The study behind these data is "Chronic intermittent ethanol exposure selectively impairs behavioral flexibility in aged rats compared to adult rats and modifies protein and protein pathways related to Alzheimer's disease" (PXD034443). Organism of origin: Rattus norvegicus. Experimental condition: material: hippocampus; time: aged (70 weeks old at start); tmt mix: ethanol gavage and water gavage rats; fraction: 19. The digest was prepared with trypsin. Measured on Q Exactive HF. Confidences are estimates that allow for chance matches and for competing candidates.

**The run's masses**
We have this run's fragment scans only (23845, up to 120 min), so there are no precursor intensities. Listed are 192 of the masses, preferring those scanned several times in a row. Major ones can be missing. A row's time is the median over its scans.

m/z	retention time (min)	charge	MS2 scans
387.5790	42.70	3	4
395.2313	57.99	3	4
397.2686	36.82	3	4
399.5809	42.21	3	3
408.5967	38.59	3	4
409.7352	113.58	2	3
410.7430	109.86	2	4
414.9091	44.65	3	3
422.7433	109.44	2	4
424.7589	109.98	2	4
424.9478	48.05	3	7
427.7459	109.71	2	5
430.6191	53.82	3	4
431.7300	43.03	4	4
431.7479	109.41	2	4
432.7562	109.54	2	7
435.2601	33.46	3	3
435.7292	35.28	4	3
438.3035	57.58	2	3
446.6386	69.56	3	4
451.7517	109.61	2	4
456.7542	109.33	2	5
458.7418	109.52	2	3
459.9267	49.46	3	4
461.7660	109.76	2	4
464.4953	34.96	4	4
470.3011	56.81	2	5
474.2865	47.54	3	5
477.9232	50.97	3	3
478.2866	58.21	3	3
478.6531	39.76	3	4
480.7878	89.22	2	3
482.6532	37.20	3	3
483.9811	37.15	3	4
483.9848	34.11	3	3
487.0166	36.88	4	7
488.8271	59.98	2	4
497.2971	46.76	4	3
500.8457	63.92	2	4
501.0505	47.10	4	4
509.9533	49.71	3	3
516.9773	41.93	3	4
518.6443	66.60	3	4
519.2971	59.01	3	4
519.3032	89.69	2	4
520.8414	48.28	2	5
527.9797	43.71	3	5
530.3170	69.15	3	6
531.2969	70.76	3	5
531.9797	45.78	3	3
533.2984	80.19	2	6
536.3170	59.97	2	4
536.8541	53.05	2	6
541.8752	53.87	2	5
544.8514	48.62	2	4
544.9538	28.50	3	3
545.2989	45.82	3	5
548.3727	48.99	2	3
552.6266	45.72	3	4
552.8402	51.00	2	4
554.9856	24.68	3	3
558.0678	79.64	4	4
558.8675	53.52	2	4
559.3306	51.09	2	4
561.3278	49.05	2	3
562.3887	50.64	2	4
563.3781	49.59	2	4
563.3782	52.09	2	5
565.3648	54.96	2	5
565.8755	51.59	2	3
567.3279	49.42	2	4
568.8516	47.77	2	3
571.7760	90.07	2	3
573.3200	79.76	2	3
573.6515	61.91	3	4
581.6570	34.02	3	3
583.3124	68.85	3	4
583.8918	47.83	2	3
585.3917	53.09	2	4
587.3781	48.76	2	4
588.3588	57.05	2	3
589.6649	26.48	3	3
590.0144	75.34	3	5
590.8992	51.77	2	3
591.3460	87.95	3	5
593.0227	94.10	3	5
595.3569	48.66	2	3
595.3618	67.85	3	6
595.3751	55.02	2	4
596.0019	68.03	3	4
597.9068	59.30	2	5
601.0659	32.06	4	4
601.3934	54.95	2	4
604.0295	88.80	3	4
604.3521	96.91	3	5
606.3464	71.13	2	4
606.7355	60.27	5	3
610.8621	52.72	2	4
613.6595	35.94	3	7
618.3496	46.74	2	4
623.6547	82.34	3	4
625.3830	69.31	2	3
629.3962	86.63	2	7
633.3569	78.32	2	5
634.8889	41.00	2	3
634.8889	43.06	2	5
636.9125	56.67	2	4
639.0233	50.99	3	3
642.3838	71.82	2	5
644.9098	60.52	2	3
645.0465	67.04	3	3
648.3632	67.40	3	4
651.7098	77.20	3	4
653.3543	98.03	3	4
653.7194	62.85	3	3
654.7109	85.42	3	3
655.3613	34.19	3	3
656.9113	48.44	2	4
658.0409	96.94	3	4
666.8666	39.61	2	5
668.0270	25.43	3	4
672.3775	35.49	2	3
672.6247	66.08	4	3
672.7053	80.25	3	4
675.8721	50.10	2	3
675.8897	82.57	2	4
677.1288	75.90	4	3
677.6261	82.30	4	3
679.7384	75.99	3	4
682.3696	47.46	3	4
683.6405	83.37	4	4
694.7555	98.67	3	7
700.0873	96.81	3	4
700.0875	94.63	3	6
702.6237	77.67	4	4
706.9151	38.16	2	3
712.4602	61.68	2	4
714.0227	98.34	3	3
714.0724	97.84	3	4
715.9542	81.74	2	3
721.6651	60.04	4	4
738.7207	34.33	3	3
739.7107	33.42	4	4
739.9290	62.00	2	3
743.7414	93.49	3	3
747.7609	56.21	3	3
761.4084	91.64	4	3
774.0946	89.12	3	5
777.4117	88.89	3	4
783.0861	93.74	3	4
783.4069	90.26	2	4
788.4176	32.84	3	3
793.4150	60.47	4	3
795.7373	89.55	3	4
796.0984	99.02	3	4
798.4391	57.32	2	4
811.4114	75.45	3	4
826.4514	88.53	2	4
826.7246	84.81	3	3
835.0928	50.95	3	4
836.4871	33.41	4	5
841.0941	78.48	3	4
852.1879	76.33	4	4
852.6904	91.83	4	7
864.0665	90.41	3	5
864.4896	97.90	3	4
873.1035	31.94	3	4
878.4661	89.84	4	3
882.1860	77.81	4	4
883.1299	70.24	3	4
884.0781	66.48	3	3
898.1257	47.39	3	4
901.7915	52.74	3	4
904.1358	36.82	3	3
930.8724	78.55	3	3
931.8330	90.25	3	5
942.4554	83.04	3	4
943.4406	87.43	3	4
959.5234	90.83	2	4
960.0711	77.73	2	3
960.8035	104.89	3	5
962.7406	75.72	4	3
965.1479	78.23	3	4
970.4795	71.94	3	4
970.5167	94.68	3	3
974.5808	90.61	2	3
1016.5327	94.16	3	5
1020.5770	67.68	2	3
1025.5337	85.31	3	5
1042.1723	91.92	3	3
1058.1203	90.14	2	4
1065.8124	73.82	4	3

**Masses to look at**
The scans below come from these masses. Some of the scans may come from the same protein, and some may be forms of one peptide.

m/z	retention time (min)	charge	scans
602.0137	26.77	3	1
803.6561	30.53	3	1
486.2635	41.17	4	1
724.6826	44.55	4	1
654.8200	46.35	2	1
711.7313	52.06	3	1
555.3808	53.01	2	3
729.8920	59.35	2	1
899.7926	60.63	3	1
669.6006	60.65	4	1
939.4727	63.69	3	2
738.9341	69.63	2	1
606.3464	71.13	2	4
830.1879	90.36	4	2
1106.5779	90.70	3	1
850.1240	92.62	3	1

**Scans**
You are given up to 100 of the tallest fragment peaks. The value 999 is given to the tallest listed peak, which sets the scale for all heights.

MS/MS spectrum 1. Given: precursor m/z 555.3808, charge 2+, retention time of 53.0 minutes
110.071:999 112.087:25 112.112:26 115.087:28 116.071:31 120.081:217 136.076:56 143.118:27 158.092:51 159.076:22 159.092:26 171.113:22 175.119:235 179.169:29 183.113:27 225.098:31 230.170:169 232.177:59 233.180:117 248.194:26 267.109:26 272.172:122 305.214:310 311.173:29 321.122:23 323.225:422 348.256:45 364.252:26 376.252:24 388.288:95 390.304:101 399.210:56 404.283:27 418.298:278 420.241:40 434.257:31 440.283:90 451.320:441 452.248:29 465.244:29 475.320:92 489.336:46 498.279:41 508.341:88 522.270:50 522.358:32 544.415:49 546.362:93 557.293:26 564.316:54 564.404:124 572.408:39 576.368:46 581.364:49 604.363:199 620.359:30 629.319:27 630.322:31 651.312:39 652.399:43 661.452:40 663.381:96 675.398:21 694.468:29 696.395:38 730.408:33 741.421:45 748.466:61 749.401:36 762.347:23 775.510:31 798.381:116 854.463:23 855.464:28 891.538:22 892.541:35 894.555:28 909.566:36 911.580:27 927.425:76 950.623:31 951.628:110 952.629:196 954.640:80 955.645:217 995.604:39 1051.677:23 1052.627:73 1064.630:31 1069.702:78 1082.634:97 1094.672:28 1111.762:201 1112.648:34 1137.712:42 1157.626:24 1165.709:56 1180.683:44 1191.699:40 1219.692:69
Sequence: no reliable match

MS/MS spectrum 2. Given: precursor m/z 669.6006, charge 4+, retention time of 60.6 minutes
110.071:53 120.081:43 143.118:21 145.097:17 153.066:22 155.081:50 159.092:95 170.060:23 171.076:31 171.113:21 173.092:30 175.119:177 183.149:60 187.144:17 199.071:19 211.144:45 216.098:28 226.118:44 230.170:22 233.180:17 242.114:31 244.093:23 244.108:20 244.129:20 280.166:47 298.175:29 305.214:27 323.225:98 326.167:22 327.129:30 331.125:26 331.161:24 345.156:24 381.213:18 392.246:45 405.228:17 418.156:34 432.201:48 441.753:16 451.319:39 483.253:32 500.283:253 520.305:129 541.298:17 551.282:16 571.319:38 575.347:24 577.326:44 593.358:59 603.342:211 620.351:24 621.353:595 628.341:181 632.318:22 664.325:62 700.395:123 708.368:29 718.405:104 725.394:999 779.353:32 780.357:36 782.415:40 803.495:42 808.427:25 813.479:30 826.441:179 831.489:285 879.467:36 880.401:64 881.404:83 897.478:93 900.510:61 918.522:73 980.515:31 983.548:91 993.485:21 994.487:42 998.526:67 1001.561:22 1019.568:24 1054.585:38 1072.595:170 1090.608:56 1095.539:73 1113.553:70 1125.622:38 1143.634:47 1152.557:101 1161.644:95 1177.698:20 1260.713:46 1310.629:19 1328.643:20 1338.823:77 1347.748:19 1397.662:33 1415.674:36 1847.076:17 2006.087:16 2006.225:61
Sequence: (+304.21)-SQTPLSTAAVSSQDTATPGAPLDR, 0.99
Source protein: a variant or close relative of Regulating synaptic membrane exocytosis protein 1 (Rims1, Q9JIR4)
Peaks accounted for:
ion	m/z
y1	175.119
y4	500.283
y5	571.319
y6	628.341
y7	725.394
y8	826.441
y9	897.478
y10	998.526
y11	1113.553
y13	1328.643
y14	1415.674
b1	392.246
b2	520.305
b3	621.353
b4	718.405
b5	831.489
b6	918.522
b7	1019.568
b8	1090.608
b9	1161.644
b10	1260.713
b11	1347.748
y4-NH3	483.253
y7-NH3	708.368
y8-H2O	808.427
y9-H2O	879.467
y10-H2O	980.515
y11-H2O	1095.539
y13-H2O	1310.629
y14-H2O	1397.662
b3-H2O	603.342
b4-H2O	700.395
b5-H2O	813.479
b6-H2O	900.510
b7-H2O	1001.561
b8-H2O	1072.595
b9-H2O	1143.634
a3	593.358
a5	803.495
AV-CO internal	143.118
TA-CO internal	145.097
PG internal	155.081
AV internal	171.113
TA internal	173.092
PL-CO internal	183.149
PL internal	211.144
SQ internal	216.098
PGA internal	226.118
QD internal	244.093
TAA internal	244.129
PLS-H2O internal	280.166
PLS internal	298.175
SQD internal	331.125
STAA internal	331.161
SSQD internal	418.156
PLSTAA internal	541.298
PGAPLD internal	551.282
tag ion	305.214

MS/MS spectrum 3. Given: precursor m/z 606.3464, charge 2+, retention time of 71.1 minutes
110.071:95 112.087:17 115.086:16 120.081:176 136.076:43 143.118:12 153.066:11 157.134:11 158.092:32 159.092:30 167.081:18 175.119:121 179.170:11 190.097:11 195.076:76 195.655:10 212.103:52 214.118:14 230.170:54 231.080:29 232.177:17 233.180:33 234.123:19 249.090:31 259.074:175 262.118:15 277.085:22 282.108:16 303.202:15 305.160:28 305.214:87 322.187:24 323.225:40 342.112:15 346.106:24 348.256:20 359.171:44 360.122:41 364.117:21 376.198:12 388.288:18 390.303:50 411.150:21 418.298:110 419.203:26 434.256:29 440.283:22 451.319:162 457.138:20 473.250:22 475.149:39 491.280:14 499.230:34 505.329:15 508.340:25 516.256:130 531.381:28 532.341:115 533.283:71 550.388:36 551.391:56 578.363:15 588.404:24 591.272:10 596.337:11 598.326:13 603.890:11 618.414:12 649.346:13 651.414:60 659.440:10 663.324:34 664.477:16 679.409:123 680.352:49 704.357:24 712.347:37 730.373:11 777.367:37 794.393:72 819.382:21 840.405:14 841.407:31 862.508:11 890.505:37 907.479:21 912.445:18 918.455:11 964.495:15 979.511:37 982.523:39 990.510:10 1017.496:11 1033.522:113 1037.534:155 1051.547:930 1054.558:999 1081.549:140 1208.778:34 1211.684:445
Sequence: (+304.21)-INFPNFR, 0.98
Source protein: MICOS complex subunit MIC13 (Micos13, M0R719)
Peaks accounted for:
ion	m/z
y1	175.119
y2	322.187
y4	533.283
y5	680.352
y6	794.393
b1	418.298
b2	532.341
b3	679.409
b5	890.505
y1-NH3	158.092
y2-NH3	305.160
y3-NH3	419.203
y4-NH3	516.256
y5-NH3	663.324
y6-NH3	777.367
a1	390.303
a3	651.414
a5	862.508
prec	1211.684
NFP internal	359.171
Imm-R-NH3	112.087
Imm-F	120.081
tag ion	305.214

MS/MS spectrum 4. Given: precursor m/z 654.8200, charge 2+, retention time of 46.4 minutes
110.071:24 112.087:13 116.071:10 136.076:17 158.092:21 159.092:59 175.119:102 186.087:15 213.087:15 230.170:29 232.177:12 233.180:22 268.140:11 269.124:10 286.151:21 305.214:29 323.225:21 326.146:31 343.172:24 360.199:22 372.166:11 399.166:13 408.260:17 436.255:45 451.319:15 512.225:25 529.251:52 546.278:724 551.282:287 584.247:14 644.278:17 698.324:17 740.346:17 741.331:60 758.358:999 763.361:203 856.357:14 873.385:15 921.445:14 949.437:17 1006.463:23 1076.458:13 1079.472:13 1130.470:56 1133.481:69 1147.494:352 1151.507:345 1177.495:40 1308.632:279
Sequence: (+304.21)-MDPDWGQR, 0.99
Source protein: C2CD2-like (C2cd2l, F7EUW3)
Peaks accounted for:
ion	m/z
y1	175.119
y3	360.199
y4	546.278
y6	758.358
y7	873.385
b1	436.255
b2	551.282
b4	763.361
b5	949.437
b6	1006.463
y1-NH3	158.092
y2-NH3	286.151
y3-NH3	343.172
y4-NH3	529.251
y5-NH3	644.278
y6-H2O	740.346
y6-NH3	741.331
y7-NH3	856.357
a1	408.260
a5	921.445
prec	1308.632
GQ internal	186.087
DP internal	213.087
WGQ internal	372.166
PDW internal	399.166
PDWGQ internal	584.247
Imm-R-NH3	112.087
Imm-W	159.092
tag ion	305.214

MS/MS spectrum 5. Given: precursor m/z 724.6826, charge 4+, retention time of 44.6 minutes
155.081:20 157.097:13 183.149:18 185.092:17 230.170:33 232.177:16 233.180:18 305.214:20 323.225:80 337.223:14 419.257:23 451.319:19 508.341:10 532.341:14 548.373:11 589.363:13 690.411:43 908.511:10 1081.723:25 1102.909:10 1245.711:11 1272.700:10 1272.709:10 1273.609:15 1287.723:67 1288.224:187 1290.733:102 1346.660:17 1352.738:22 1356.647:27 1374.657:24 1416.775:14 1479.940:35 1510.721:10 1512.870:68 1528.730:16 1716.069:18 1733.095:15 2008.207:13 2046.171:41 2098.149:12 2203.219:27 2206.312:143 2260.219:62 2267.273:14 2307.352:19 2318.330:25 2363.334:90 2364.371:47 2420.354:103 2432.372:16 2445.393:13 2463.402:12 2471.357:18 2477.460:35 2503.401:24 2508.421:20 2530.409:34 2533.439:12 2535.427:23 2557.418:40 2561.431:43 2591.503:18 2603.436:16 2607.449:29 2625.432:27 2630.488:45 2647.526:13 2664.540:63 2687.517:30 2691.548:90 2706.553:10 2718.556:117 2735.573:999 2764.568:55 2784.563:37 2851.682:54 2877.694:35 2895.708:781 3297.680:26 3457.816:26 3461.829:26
Sequence: (+304.21)-NLGTPTSSTPRPSITPTK(+304.21)K(+304.21), 0.90
Source protein: C2CD2-like (C2cd2l, F7EUW3)
Peaks accounted for:
ion	m/z
y1	451.319
y4	1081.723
y8	1479.940
y10	1733.095
y13	2008.207
y15	2206.312
y16	2307.352
y17	2364.371
y18	2477.460
b1	419.257
b2	532.341
b3	589.363
b4	690.411
b11	1416.775
b18	2445.393
y10-NH3	1716.069
prec	2895.708
tag ion	305.214

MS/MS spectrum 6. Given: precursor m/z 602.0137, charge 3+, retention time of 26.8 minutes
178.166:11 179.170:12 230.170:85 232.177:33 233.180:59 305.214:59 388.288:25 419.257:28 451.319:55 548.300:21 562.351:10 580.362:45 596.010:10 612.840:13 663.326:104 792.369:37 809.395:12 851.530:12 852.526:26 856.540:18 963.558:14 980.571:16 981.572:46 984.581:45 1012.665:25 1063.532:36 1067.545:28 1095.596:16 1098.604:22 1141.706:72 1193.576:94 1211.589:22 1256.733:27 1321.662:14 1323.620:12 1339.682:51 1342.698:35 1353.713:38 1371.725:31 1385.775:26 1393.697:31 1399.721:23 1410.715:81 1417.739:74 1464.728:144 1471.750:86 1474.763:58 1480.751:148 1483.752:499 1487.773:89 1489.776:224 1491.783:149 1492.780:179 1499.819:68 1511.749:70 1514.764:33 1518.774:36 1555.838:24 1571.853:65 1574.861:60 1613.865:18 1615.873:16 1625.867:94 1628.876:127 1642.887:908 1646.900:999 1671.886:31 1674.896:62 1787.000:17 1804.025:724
Sequence: (+304.21)-NEDEK(+304.21)EK(+304.21), 0.90
Source protein: Receptor-type tyrosine-protein phosphatase gamma (Ptprg, F1LP13)
Peaks accounted for:
ion	m/z
y1	451.319
y2	580.362
y3	1012.665
y4	1141.706
y5	1256.733
y6	1385.775
b1	419.257
b2	548.300
b3	663.326
b4	792.369
b5++	612.840
b6	1353.713
y2-H2O	562.351
prec-H2O+++	596.010
prec	1804.025
tag ion	305.214

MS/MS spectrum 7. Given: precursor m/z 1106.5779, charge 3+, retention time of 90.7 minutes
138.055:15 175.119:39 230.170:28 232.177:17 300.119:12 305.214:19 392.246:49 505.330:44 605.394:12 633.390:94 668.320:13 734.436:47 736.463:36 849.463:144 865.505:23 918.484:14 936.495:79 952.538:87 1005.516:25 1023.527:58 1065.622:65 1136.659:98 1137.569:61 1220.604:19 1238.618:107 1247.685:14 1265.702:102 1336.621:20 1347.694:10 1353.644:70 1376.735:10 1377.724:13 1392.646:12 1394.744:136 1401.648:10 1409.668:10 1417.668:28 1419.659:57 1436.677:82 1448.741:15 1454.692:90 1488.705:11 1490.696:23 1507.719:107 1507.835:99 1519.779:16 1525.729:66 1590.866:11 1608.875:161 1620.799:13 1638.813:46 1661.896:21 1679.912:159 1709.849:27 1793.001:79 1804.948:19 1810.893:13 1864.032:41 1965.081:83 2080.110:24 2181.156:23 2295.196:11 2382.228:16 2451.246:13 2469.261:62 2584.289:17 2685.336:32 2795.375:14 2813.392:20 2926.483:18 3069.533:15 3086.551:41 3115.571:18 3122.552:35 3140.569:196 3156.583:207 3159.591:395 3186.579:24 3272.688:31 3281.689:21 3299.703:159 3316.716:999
Sequence: (+304.21)-SLQTDSSNTDTALATLEEALSEK(+304.21)ER, 0.99
Source protein: ERC protein 2 (Erc2, Q8K3M6)
Peaks accounted for:
ion	m/z
y1	175.119
y3	736.463
y4	865.505
y5	952.538
y6	1065.622
y7	1136.659
y8	1265.702
y9	1394.744
y10	1507.835
y11	1608.875
y12	1679.912
y13	1793.001
y14	1864.032
y15	1965.081
y16	2080.110
y17	2181.156
y18	2295.196
y19	2382.228
y20	2469.261
y21	2584.289
y22	2685.336
y23	2813.392
y24	2926.483
b1	392.246
b2	505.330
b3	633.390
b4	734.436
b5	849.463
b6	936.495
b7	1023.527
b8	1137.569
b9	1238.618
b10	1353.644
b11	1454.692
b12	1525.729
b13	1638.813
b14	1709.849
b15	1810.893
y8-H2O	1247.685
y9-H2O	1376.735
y9-NH3	1377.724
y11-H2O	1590.866
y12-H2O	1661.896
y20-H2O	2451.246
y23-H2O	2795.375
b6-H2O	918.484
b7-H2O	1005.516
b9-H2O	1220.604
b10-NH3	1336.621
b11-H2O	1436.677
b12-H2O	1507.719
b13-H2O	1620.799
a3	605.394
tag ion	305.214

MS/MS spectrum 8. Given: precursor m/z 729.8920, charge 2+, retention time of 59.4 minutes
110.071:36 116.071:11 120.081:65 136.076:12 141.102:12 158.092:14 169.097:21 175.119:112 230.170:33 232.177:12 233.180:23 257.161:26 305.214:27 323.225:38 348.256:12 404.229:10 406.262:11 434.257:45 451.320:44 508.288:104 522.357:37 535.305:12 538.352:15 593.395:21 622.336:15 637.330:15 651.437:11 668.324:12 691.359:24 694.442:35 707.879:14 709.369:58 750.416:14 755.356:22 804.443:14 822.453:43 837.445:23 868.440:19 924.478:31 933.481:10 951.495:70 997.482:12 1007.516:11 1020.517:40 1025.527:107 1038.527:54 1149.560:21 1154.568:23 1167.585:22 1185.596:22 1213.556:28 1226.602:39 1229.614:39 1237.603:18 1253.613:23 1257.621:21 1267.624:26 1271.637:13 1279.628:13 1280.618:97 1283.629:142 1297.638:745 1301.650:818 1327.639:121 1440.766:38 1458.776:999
Sequence: (+304.21)-ETSSLESFVR, 0.99
Source protein: E3 ubiquitin-protein ligase (Hectd1, D3ZLS5)
Peaks accounted for:
ion	m/z
y1	175.119
y4	508.288
y5	637.330
y6	750.416
y7	837.445
y8	924.478
y9	1025.527
b1	434.257
b2	535.305
b3	622.336
b4	709.369
b5	822.453
b6	951.495
b7	1038.527
b8	1185.596
y1-NH3	158.092
y2-NH3	257.161
y3-NH3	404.229
y9-H2O	1007.516
b4-H2O	691.359
b5-H2O	804.443
b6-H2O	933.481
b7-H2O	1020.517
b8-H2O	1167.585
a1	406.262
prec	1458.776
Imm-F	120.081
tag ion	305.214

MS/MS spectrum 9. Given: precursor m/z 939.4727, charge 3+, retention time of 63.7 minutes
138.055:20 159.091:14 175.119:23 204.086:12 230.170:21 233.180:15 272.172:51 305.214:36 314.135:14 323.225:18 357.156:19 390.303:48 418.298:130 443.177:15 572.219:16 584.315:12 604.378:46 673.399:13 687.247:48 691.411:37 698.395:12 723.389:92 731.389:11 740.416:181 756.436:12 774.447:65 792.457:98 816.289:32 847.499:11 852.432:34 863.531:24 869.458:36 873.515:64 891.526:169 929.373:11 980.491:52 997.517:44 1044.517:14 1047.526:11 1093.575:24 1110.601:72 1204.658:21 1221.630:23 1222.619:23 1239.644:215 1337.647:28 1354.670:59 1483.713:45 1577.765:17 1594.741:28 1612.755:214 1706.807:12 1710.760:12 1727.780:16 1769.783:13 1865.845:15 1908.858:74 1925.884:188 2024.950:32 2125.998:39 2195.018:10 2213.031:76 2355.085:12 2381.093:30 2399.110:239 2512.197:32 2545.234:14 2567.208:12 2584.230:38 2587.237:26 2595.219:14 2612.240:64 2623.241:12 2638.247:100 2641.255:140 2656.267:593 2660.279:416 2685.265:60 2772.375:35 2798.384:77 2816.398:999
Sequence: (+304.21)-IWSTVPTDEEDEIQEPTNRPR, 0.99
Source protein: Ribosome biogenesis protein WDR12 (Wdr12, P61480)
Peaks accounted for:
ion	m/z
y1	175.119
y2	272.172
y6	740.416
y7	869.458
y8	997.517
y9	1110.601
y10	1239.644
y11	1354.670
y12	1483.713
y13	1612.755
y14	1727.780
y16	1925.884
y17	2024.950
y18	2125.998
y19	2213.031
y20	2399.110
b1	418.298
b2	604.378
b3	691.411
b4	792.457
b5	891.526
b8	1204.658
b11	1577.765
b12	1706.807
b19	2545.234
y6-NH3	723.389
y7-NH3	852.432
y8-NH3	980.491
y9-NH3	1093.575
y10-H2O	1221.630
y10-NH3	1222.619
y11-NH3	1337.647
y13-H2O	1594.741
y14-NH3	1710.760
y16-NH3	1908.858
y19-H2O	2195.018
y20-H2O	2381.093
b3-H2O	673.399
b4-H2O	774.447
b5-H2O	873.515
a1	390.303
a5	863.531
prec	2816.398
PTD internal	314.135
PTDE internal	443.177
PTDEE internal	572.219
PTDEED internal	687.247
Imm-W	159.091
tag ion	305.214

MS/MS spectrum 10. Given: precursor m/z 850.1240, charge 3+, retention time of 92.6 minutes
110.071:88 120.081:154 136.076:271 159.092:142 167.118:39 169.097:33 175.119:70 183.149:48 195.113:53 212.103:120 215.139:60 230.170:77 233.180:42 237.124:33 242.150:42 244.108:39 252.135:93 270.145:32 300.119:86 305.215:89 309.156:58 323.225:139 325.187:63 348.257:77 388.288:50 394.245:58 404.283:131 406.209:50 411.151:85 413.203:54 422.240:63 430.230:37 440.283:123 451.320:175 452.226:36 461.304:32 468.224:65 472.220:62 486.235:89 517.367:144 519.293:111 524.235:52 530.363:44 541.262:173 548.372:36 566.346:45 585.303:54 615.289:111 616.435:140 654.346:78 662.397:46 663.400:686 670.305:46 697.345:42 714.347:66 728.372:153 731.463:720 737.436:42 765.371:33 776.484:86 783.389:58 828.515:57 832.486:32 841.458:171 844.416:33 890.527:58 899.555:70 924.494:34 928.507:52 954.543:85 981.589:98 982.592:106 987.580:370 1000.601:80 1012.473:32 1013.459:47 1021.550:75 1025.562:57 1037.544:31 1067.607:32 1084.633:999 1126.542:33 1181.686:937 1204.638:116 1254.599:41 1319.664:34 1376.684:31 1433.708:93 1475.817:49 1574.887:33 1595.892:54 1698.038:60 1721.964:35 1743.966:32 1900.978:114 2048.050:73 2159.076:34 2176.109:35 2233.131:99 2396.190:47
Sequence: EIWGVEPSDLQIPPPNLPK(+304.21)D, 0.99
Source protein: Alpha-1,4 glucan phosphorylase (Pygb, A0A8I6G9W3)
Peaks accounted for:
ion	m/z
y2	566.346
y3	663.400
y4	776.484
y5	890.527
y6	987.580
y7	1084.633
y8	1181.686
b4	486.235
b5	585.303
b6	714.347
b9	1013.459
b10	1126.542
b11	1254.599
y7-NH3	1067.607
b4-H2O	468.224
a2	215.139
PSD internal	300.119
PPN internal	309.156
PNL internal	325.187
PPPN internal	406.209
VEPS internal	413.203
PPNL internal	422.240
WGVE internal	472.220
PPPNL internal	519.293
PSDLQ internal	541.262
PSDLQI internal	654.346
Imm-W	159.092
tag ion	305.215

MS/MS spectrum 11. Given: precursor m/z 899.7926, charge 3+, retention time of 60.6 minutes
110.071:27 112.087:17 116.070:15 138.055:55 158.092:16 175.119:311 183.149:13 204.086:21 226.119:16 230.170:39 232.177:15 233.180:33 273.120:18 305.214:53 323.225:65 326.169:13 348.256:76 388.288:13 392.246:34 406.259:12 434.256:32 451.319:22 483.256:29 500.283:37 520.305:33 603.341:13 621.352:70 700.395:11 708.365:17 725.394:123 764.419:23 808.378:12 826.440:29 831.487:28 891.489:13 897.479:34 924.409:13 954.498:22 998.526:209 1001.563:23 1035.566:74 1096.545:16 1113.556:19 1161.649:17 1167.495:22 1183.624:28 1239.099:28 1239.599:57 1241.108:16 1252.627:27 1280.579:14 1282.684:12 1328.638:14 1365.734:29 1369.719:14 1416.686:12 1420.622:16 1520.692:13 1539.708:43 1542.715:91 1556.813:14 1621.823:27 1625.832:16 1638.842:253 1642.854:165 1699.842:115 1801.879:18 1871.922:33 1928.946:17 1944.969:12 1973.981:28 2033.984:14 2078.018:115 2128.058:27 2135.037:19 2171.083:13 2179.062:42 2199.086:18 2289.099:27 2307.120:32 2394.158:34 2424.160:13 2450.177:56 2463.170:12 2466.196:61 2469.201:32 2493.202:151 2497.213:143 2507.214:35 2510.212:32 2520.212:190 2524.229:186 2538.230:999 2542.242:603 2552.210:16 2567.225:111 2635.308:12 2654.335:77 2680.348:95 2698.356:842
Sequence: no confident match

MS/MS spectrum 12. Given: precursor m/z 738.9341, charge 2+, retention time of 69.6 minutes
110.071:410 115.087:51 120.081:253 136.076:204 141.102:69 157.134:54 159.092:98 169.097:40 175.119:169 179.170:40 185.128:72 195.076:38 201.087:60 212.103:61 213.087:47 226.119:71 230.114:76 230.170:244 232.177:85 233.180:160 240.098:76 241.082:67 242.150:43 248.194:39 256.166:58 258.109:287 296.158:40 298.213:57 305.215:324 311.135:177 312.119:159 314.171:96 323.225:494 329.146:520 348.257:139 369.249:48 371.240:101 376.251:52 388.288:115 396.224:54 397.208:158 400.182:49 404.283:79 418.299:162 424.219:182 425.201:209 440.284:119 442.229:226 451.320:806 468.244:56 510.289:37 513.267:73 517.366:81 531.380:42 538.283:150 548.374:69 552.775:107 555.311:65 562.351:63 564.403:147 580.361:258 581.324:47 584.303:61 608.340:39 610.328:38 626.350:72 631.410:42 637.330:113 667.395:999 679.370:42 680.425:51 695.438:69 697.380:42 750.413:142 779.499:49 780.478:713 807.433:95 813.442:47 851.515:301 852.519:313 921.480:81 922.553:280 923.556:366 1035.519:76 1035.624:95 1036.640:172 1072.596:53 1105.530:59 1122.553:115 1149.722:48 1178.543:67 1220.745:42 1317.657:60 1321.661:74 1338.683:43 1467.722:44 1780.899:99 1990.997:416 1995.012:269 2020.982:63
Sequence: QEALLAAISEK(+304.21), 0.99
Source protein: ERC protein 2 (Erc2, Q8K3M6) (or a close relative)
Peaks accounted for:
ion	m/z
y1	451.320
y2	580.361
y3	667.395
y4	780.478
y5	851.515
y6	922.553
b2	258.109
b3	329.146
b4	442.229
b5	555.311
b6	626.350
b7	697.380
y2-H2O	562.351
b2-H2O	240.098
b2-NH3	241.082
b3-H2O	311.135
b3-NH3	312.119
b4-H2O	424.219
b4-NH3	425.201
b5-NH3	538.283
b6-H2O	608.340
b7-H2O	679.370
a2	230.114
AL-CO internal	157.134
AL internal	185.128
EA internal	201.087
LAA internal	256.166
ALL internal	298.213
EAL internal	314.171
ALLA internal	369.249
tag ion	305.215
y5 isotope	852.519

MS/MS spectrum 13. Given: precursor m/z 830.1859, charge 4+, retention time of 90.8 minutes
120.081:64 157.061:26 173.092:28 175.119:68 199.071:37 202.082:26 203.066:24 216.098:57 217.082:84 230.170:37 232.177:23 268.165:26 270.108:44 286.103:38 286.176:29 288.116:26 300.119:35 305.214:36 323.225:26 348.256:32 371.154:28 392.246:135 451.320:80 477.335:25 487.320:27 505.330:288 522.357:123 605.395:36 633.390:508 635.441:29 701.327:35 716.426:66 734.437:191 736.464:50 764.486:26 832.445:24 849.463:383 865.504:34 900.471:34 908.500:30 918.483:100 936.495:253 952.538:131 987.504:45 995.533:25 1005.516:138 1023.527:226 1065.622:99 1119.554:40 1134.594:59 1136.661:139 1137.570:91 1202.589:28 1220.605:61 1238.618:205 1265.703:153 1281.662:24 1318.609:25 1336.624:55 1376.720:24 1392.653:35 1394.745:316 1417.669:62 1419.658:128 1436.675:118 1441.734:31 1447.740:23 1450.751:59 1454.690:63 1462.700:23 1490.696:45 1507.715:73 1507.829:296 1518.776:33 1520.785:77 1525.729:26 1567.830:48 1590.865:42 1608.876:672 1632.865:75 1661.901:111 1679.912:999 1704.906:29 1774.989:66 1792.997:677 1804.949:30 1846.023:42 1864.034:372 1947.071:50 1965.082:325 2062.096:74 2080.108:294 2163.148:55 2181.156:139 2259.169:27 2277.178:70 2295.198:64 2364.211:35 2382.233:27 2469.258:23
Same neutral mass as scan 7, at another charge and at about the same time. Recurring here: scan 7's y13, y14, y15, y16, y17, y18, y19 and y20.
Sequence: (+304.21)-SLQTDSSNTDTALATLEEALSEK(+304.21)ER, 0.99
Source protein: ERC protein 2 (Erc2, Q8K3M6)
Peaks accounted for:
ion	m/z
y1	175.119
y3	736.464
y4	865.504
y5	952.538
y6	1065.622
y7	1136.661
y8	1265.703
y9	1394.745
y10	1507.829
y11	1608.876
y12	1679.912
y13	1792.997
y14	1864.034
y15	1965.082
y16	2080.108
y17	2181.156
y18	2295.198
y19	2382.233
y20	2469.258
b1	392.246
b2	505.330
b3	633.390
b4	734.437
b5	849.463
b6	936.495
b7	1023.527
b8	1137.570
b9	1238.618
b11	1454.690
b12	1525.729
y11-H2O	1590.865
y12-H2O	1661.901
y13-H2O	1774.989
y14-H2O	1846.023
y15-H2O	1947.071
y16-H2O	2062.096
y17-H2O	2163.148
y18-H2O	2277.178
y19-H2O	2364.211
b2-H2O	487.320
b4-H2O	716.426
b5-NH3	832.445
b6-H2O	918.483
b7-H2O	1005.516
b8-H2O	1119.554
b9-H2O	1220.605
b10-NH3	1336.624
b11-H2O	1436.675
b12-H2O	1507.715
a2	477.335
a3	605.395
a6	908.500
a7	995.533
TA internal	173.092
TD-H2O internal	199.071
SN internal	202.082
DS internal	203.066
NT internal	216.098
TD internal	217.082
TAL-H2O internal	268.165
TAL internal	286.176
tag ion	305.214

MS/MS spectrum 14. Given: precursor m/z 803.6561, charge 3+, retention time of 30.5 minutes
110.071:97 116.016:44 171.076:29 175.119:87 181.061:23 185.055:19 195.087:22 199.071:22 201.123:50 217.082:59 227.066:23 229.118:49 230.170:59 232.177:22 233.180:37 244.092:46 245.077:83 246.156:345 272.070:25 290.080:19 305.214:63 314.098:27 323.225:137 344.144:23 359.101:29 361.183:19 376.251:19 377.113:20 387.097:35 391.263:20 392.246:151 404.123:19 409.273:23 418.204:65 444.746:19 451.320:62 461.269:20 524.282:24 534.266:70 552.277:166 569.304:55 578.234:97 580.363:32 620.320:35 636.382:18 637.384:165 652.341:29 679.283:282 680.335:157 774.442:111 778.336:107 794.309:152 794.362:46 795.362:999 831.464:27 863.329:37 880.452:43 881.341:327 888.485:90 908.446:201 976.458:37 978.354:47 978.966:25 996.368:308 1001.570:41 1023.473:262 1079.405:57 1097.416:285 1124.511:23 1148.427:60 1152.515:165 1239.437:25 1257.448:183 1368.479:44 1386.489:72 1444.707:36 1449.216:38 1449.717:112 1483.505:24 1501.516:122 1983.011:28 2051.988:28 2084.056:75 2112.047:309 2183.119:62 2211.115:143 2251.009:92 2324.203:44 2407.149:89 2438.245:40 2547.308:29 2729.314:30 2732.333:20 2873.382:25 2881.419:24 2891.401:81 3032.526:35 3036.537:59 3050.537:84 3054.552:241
Sequence: (+304.21)-SC(+57.02)QDIDEC(+57.02)TDSDTC(+57.02)GDAR, 0.99
Source protein: Growth arrest-specific protein 6 (Gas6, Q63772)
Peaks accounted for:
ion	m/z
y1	175.119
y2	246.156
y3	361.183
y4	418.204
y5	578.234
y6	679.283
y7	794.309
y8	881.341
y9	996.368
y10	1097.416
y11	1257.448
y12	1386.489
y13	1501.516
b1	392.246
b2	552.277
b3	680.335
b4	795.362
b5	908.446
b6	1023.473
b7	1152.515
y8-H2O	863.329
y9-H2O	978.354
y10-H2O	1079.405
y11-H2O	1239.437
y12-H2O	1368.479
y13-H2O	1483.505
b2-H2O	534.266
b4-NH3	778.336
a2	524.282
a3	652.341
a5	880.452
TD-H2O internal	199.071
DI-CO internal	201.123
TD internal	217.082
DE-H2O internal	227.066
DI internal	229.118
QD internal	244.092
DE internal	245.077
EC(+57.02)-H2O internal	272.070
EC(+57.02) internal	290.080
DID internal	344.144
C(+57.02)TD-H2O internal	359.101
C(+57.02)TD internal	377.113
C(+57.02)QD internal	404.123
tag ion	305.214

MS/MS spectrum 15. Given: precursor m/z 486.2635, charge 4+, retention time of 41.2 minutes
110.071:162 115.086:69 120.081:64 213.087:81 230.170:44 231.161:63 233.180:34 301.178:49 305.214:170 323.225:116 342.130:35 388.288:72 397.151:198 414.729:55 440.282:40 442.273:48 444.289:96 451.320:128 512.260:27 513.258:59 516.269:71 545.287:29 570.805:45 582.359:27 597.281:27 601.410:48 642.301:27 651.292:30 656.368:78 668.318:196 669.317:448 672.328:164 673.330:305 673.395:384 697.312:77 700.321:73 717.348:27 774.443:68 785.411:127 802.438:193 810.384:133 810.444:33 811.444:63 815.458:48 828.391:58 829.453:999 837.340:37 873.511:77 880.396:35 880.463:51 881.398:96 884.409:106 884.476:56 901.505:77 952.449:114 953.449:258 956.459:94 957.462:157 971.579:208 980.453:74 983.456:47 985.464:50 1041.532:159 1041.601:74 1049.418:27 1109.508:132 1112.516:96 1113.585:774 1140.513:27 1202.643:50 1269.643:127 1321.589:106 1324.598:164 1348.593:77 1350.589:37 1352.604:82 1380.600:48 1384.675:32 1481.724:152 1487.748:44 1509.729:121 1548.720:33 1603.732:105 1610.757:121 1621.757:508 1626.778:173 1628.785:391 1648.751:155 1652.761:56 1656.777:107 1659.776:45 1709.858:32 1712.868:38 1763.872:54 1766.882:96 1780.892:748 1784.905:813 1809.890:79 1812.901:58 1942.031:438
Sequence: unknown

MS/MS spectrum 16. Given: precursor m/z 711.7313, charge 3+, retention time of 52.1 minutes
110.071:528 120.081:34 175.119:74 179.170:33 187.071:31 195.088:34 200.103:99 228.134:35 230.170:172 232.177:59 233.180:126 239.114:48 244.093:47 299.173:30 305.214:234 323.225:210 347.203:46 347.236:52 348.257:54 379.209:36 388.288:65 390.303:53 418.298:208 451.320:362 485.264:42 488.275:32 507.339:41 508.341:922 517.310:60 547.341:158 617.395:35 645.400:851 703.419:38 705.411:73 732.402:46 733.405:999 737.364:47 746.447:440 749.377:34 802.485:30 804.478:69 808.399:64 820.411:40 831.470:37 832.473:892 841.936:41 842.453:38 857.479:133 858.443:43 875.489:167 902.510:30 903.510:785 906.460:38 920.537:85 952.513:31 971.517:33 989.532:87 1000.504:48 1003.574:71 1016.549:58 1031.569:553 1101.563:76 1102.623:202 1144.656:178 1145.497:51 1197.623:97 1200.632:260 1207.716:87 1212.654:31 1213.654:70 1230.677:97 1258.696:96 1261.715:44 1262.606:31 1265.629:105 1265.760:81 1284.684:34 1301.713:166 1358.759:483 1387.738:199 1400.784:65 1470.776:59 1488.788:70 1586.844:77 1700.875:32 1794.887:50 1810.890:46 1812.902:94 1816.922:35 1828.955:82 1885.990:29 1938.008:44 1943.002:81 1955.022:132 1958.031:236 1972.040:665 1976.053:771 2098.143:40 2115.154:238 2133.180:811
Sequence: (+304.21)-LEGEVAQLNETHGK(+304.21), 0.99
Source protein: Family with sequence similarity 184, member A (Fam184a, A0A8I5ZS46)
Peaks accounted for:
ion	m/z
y1	451.320
y2	508.341
y3	645.400
y4	746.447
y5	875.489
y6	989.532
y7	1102.623
y8	1230.677
y9	1301.713
y10	1400.784
y12	1586.844
y13++	858.443
b1	418.298
b2	547.341
b4	733.405
b5	832.473
b6	903.510
b7	1031.569
b8	1144.656
b9	1258.696
b10	1387.738
b11	1488.788
b13++	841.936
y5-H2O	857.479
y6-H2O	971.517
y8-H2O	1212.654
y8-NH3	1213.654
y9-NH3	1284.684
b11-H2O	1470.776
a1	390.303
a4	705.411
a5	804.478
a7	1003.574
prec	2133.180
EG internal	187.071
HG internal	195.088
AQ internal	200.103
LN internal	228.134
TH internal	239.114
NE internal	244.093
VAQ internal	299.173
Imm-H	110.071
tag ion	305.214

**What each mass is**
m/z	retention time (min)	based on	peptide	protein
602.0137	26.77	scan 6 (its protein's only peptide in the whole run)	(+304.21)-NEDEK(+304.21)EK(+304.21)	Ptprg (rests on one peptide)
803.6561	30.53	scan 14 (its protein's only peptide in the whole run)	(+304.21)-SC(+57.02)QDIDEC(+57.02)TDSDTC(+57.02)GDAR	Gas6 (rests on one peptide)
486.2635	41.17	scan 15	not assigned	-
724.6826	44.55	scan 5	(+304.21)-NLGTPTSSTPRPSITPTK(+304.21)K(+304.21)	C2cd2l
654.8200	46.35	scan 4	(+304.21)-MDPDWGQR	C2cd2l
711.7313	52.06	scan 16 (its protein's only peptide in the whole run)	(+304.21)-LEGEVAQLNETHGK(+304.21)	Fam184a (rests on one peptide)
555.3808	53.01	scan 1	not assigned	-
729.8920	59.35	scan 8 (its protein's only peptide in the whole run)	(+304.21)-ETSSLESFVR	Hectd1 (rests on one peptide)
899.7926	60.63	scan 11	not assigned	-
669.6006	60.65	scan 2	(+304.21)-SQTPLSTAAVSSQDTATPGAPLDR	a variant or close relative of Rims1
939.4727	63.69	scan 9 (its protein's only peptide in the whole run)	(+304.21)-IWSTVPTDEEDEIQEPTNRPR	Wdr12 (rests on one peptide)
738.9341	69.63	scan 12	QEALLAAISEK(+304.21)	Erc2 (or a close relative)
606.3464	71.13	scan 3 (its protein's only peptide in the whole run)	(+304.21)-INFPNFR	Micos13 (rests on one peptide)
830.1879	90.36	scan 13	(+304.21)-SLQTDSSNTDTALATLEEALSEK(+304.21)ER	Erc2
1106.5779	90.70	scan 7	(+304.21)-SLQTDSSNTDTALATLEEALSEK(+304.21)ER	Erc2
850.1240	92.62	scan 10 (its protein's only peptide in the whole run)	EIWGVEPSDLQIPPPNLPK(+304.21)D	Pygb (rests on one peptide)

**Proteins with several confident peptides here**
- Scans 4 and 5: 2 peptides of C2CD2-like (C2cd2l, F7EUW3). These scans cover residues 1-8 and 414-432 of its 708 residues.
- Scans 7, 12 and 13: 2 peptides of ERC protein 2 (Erc2, Q8K3M6). These scans cover residues 571-595 and 856-866 of its 957 residues. 1 of the peptides could also come from a close relative.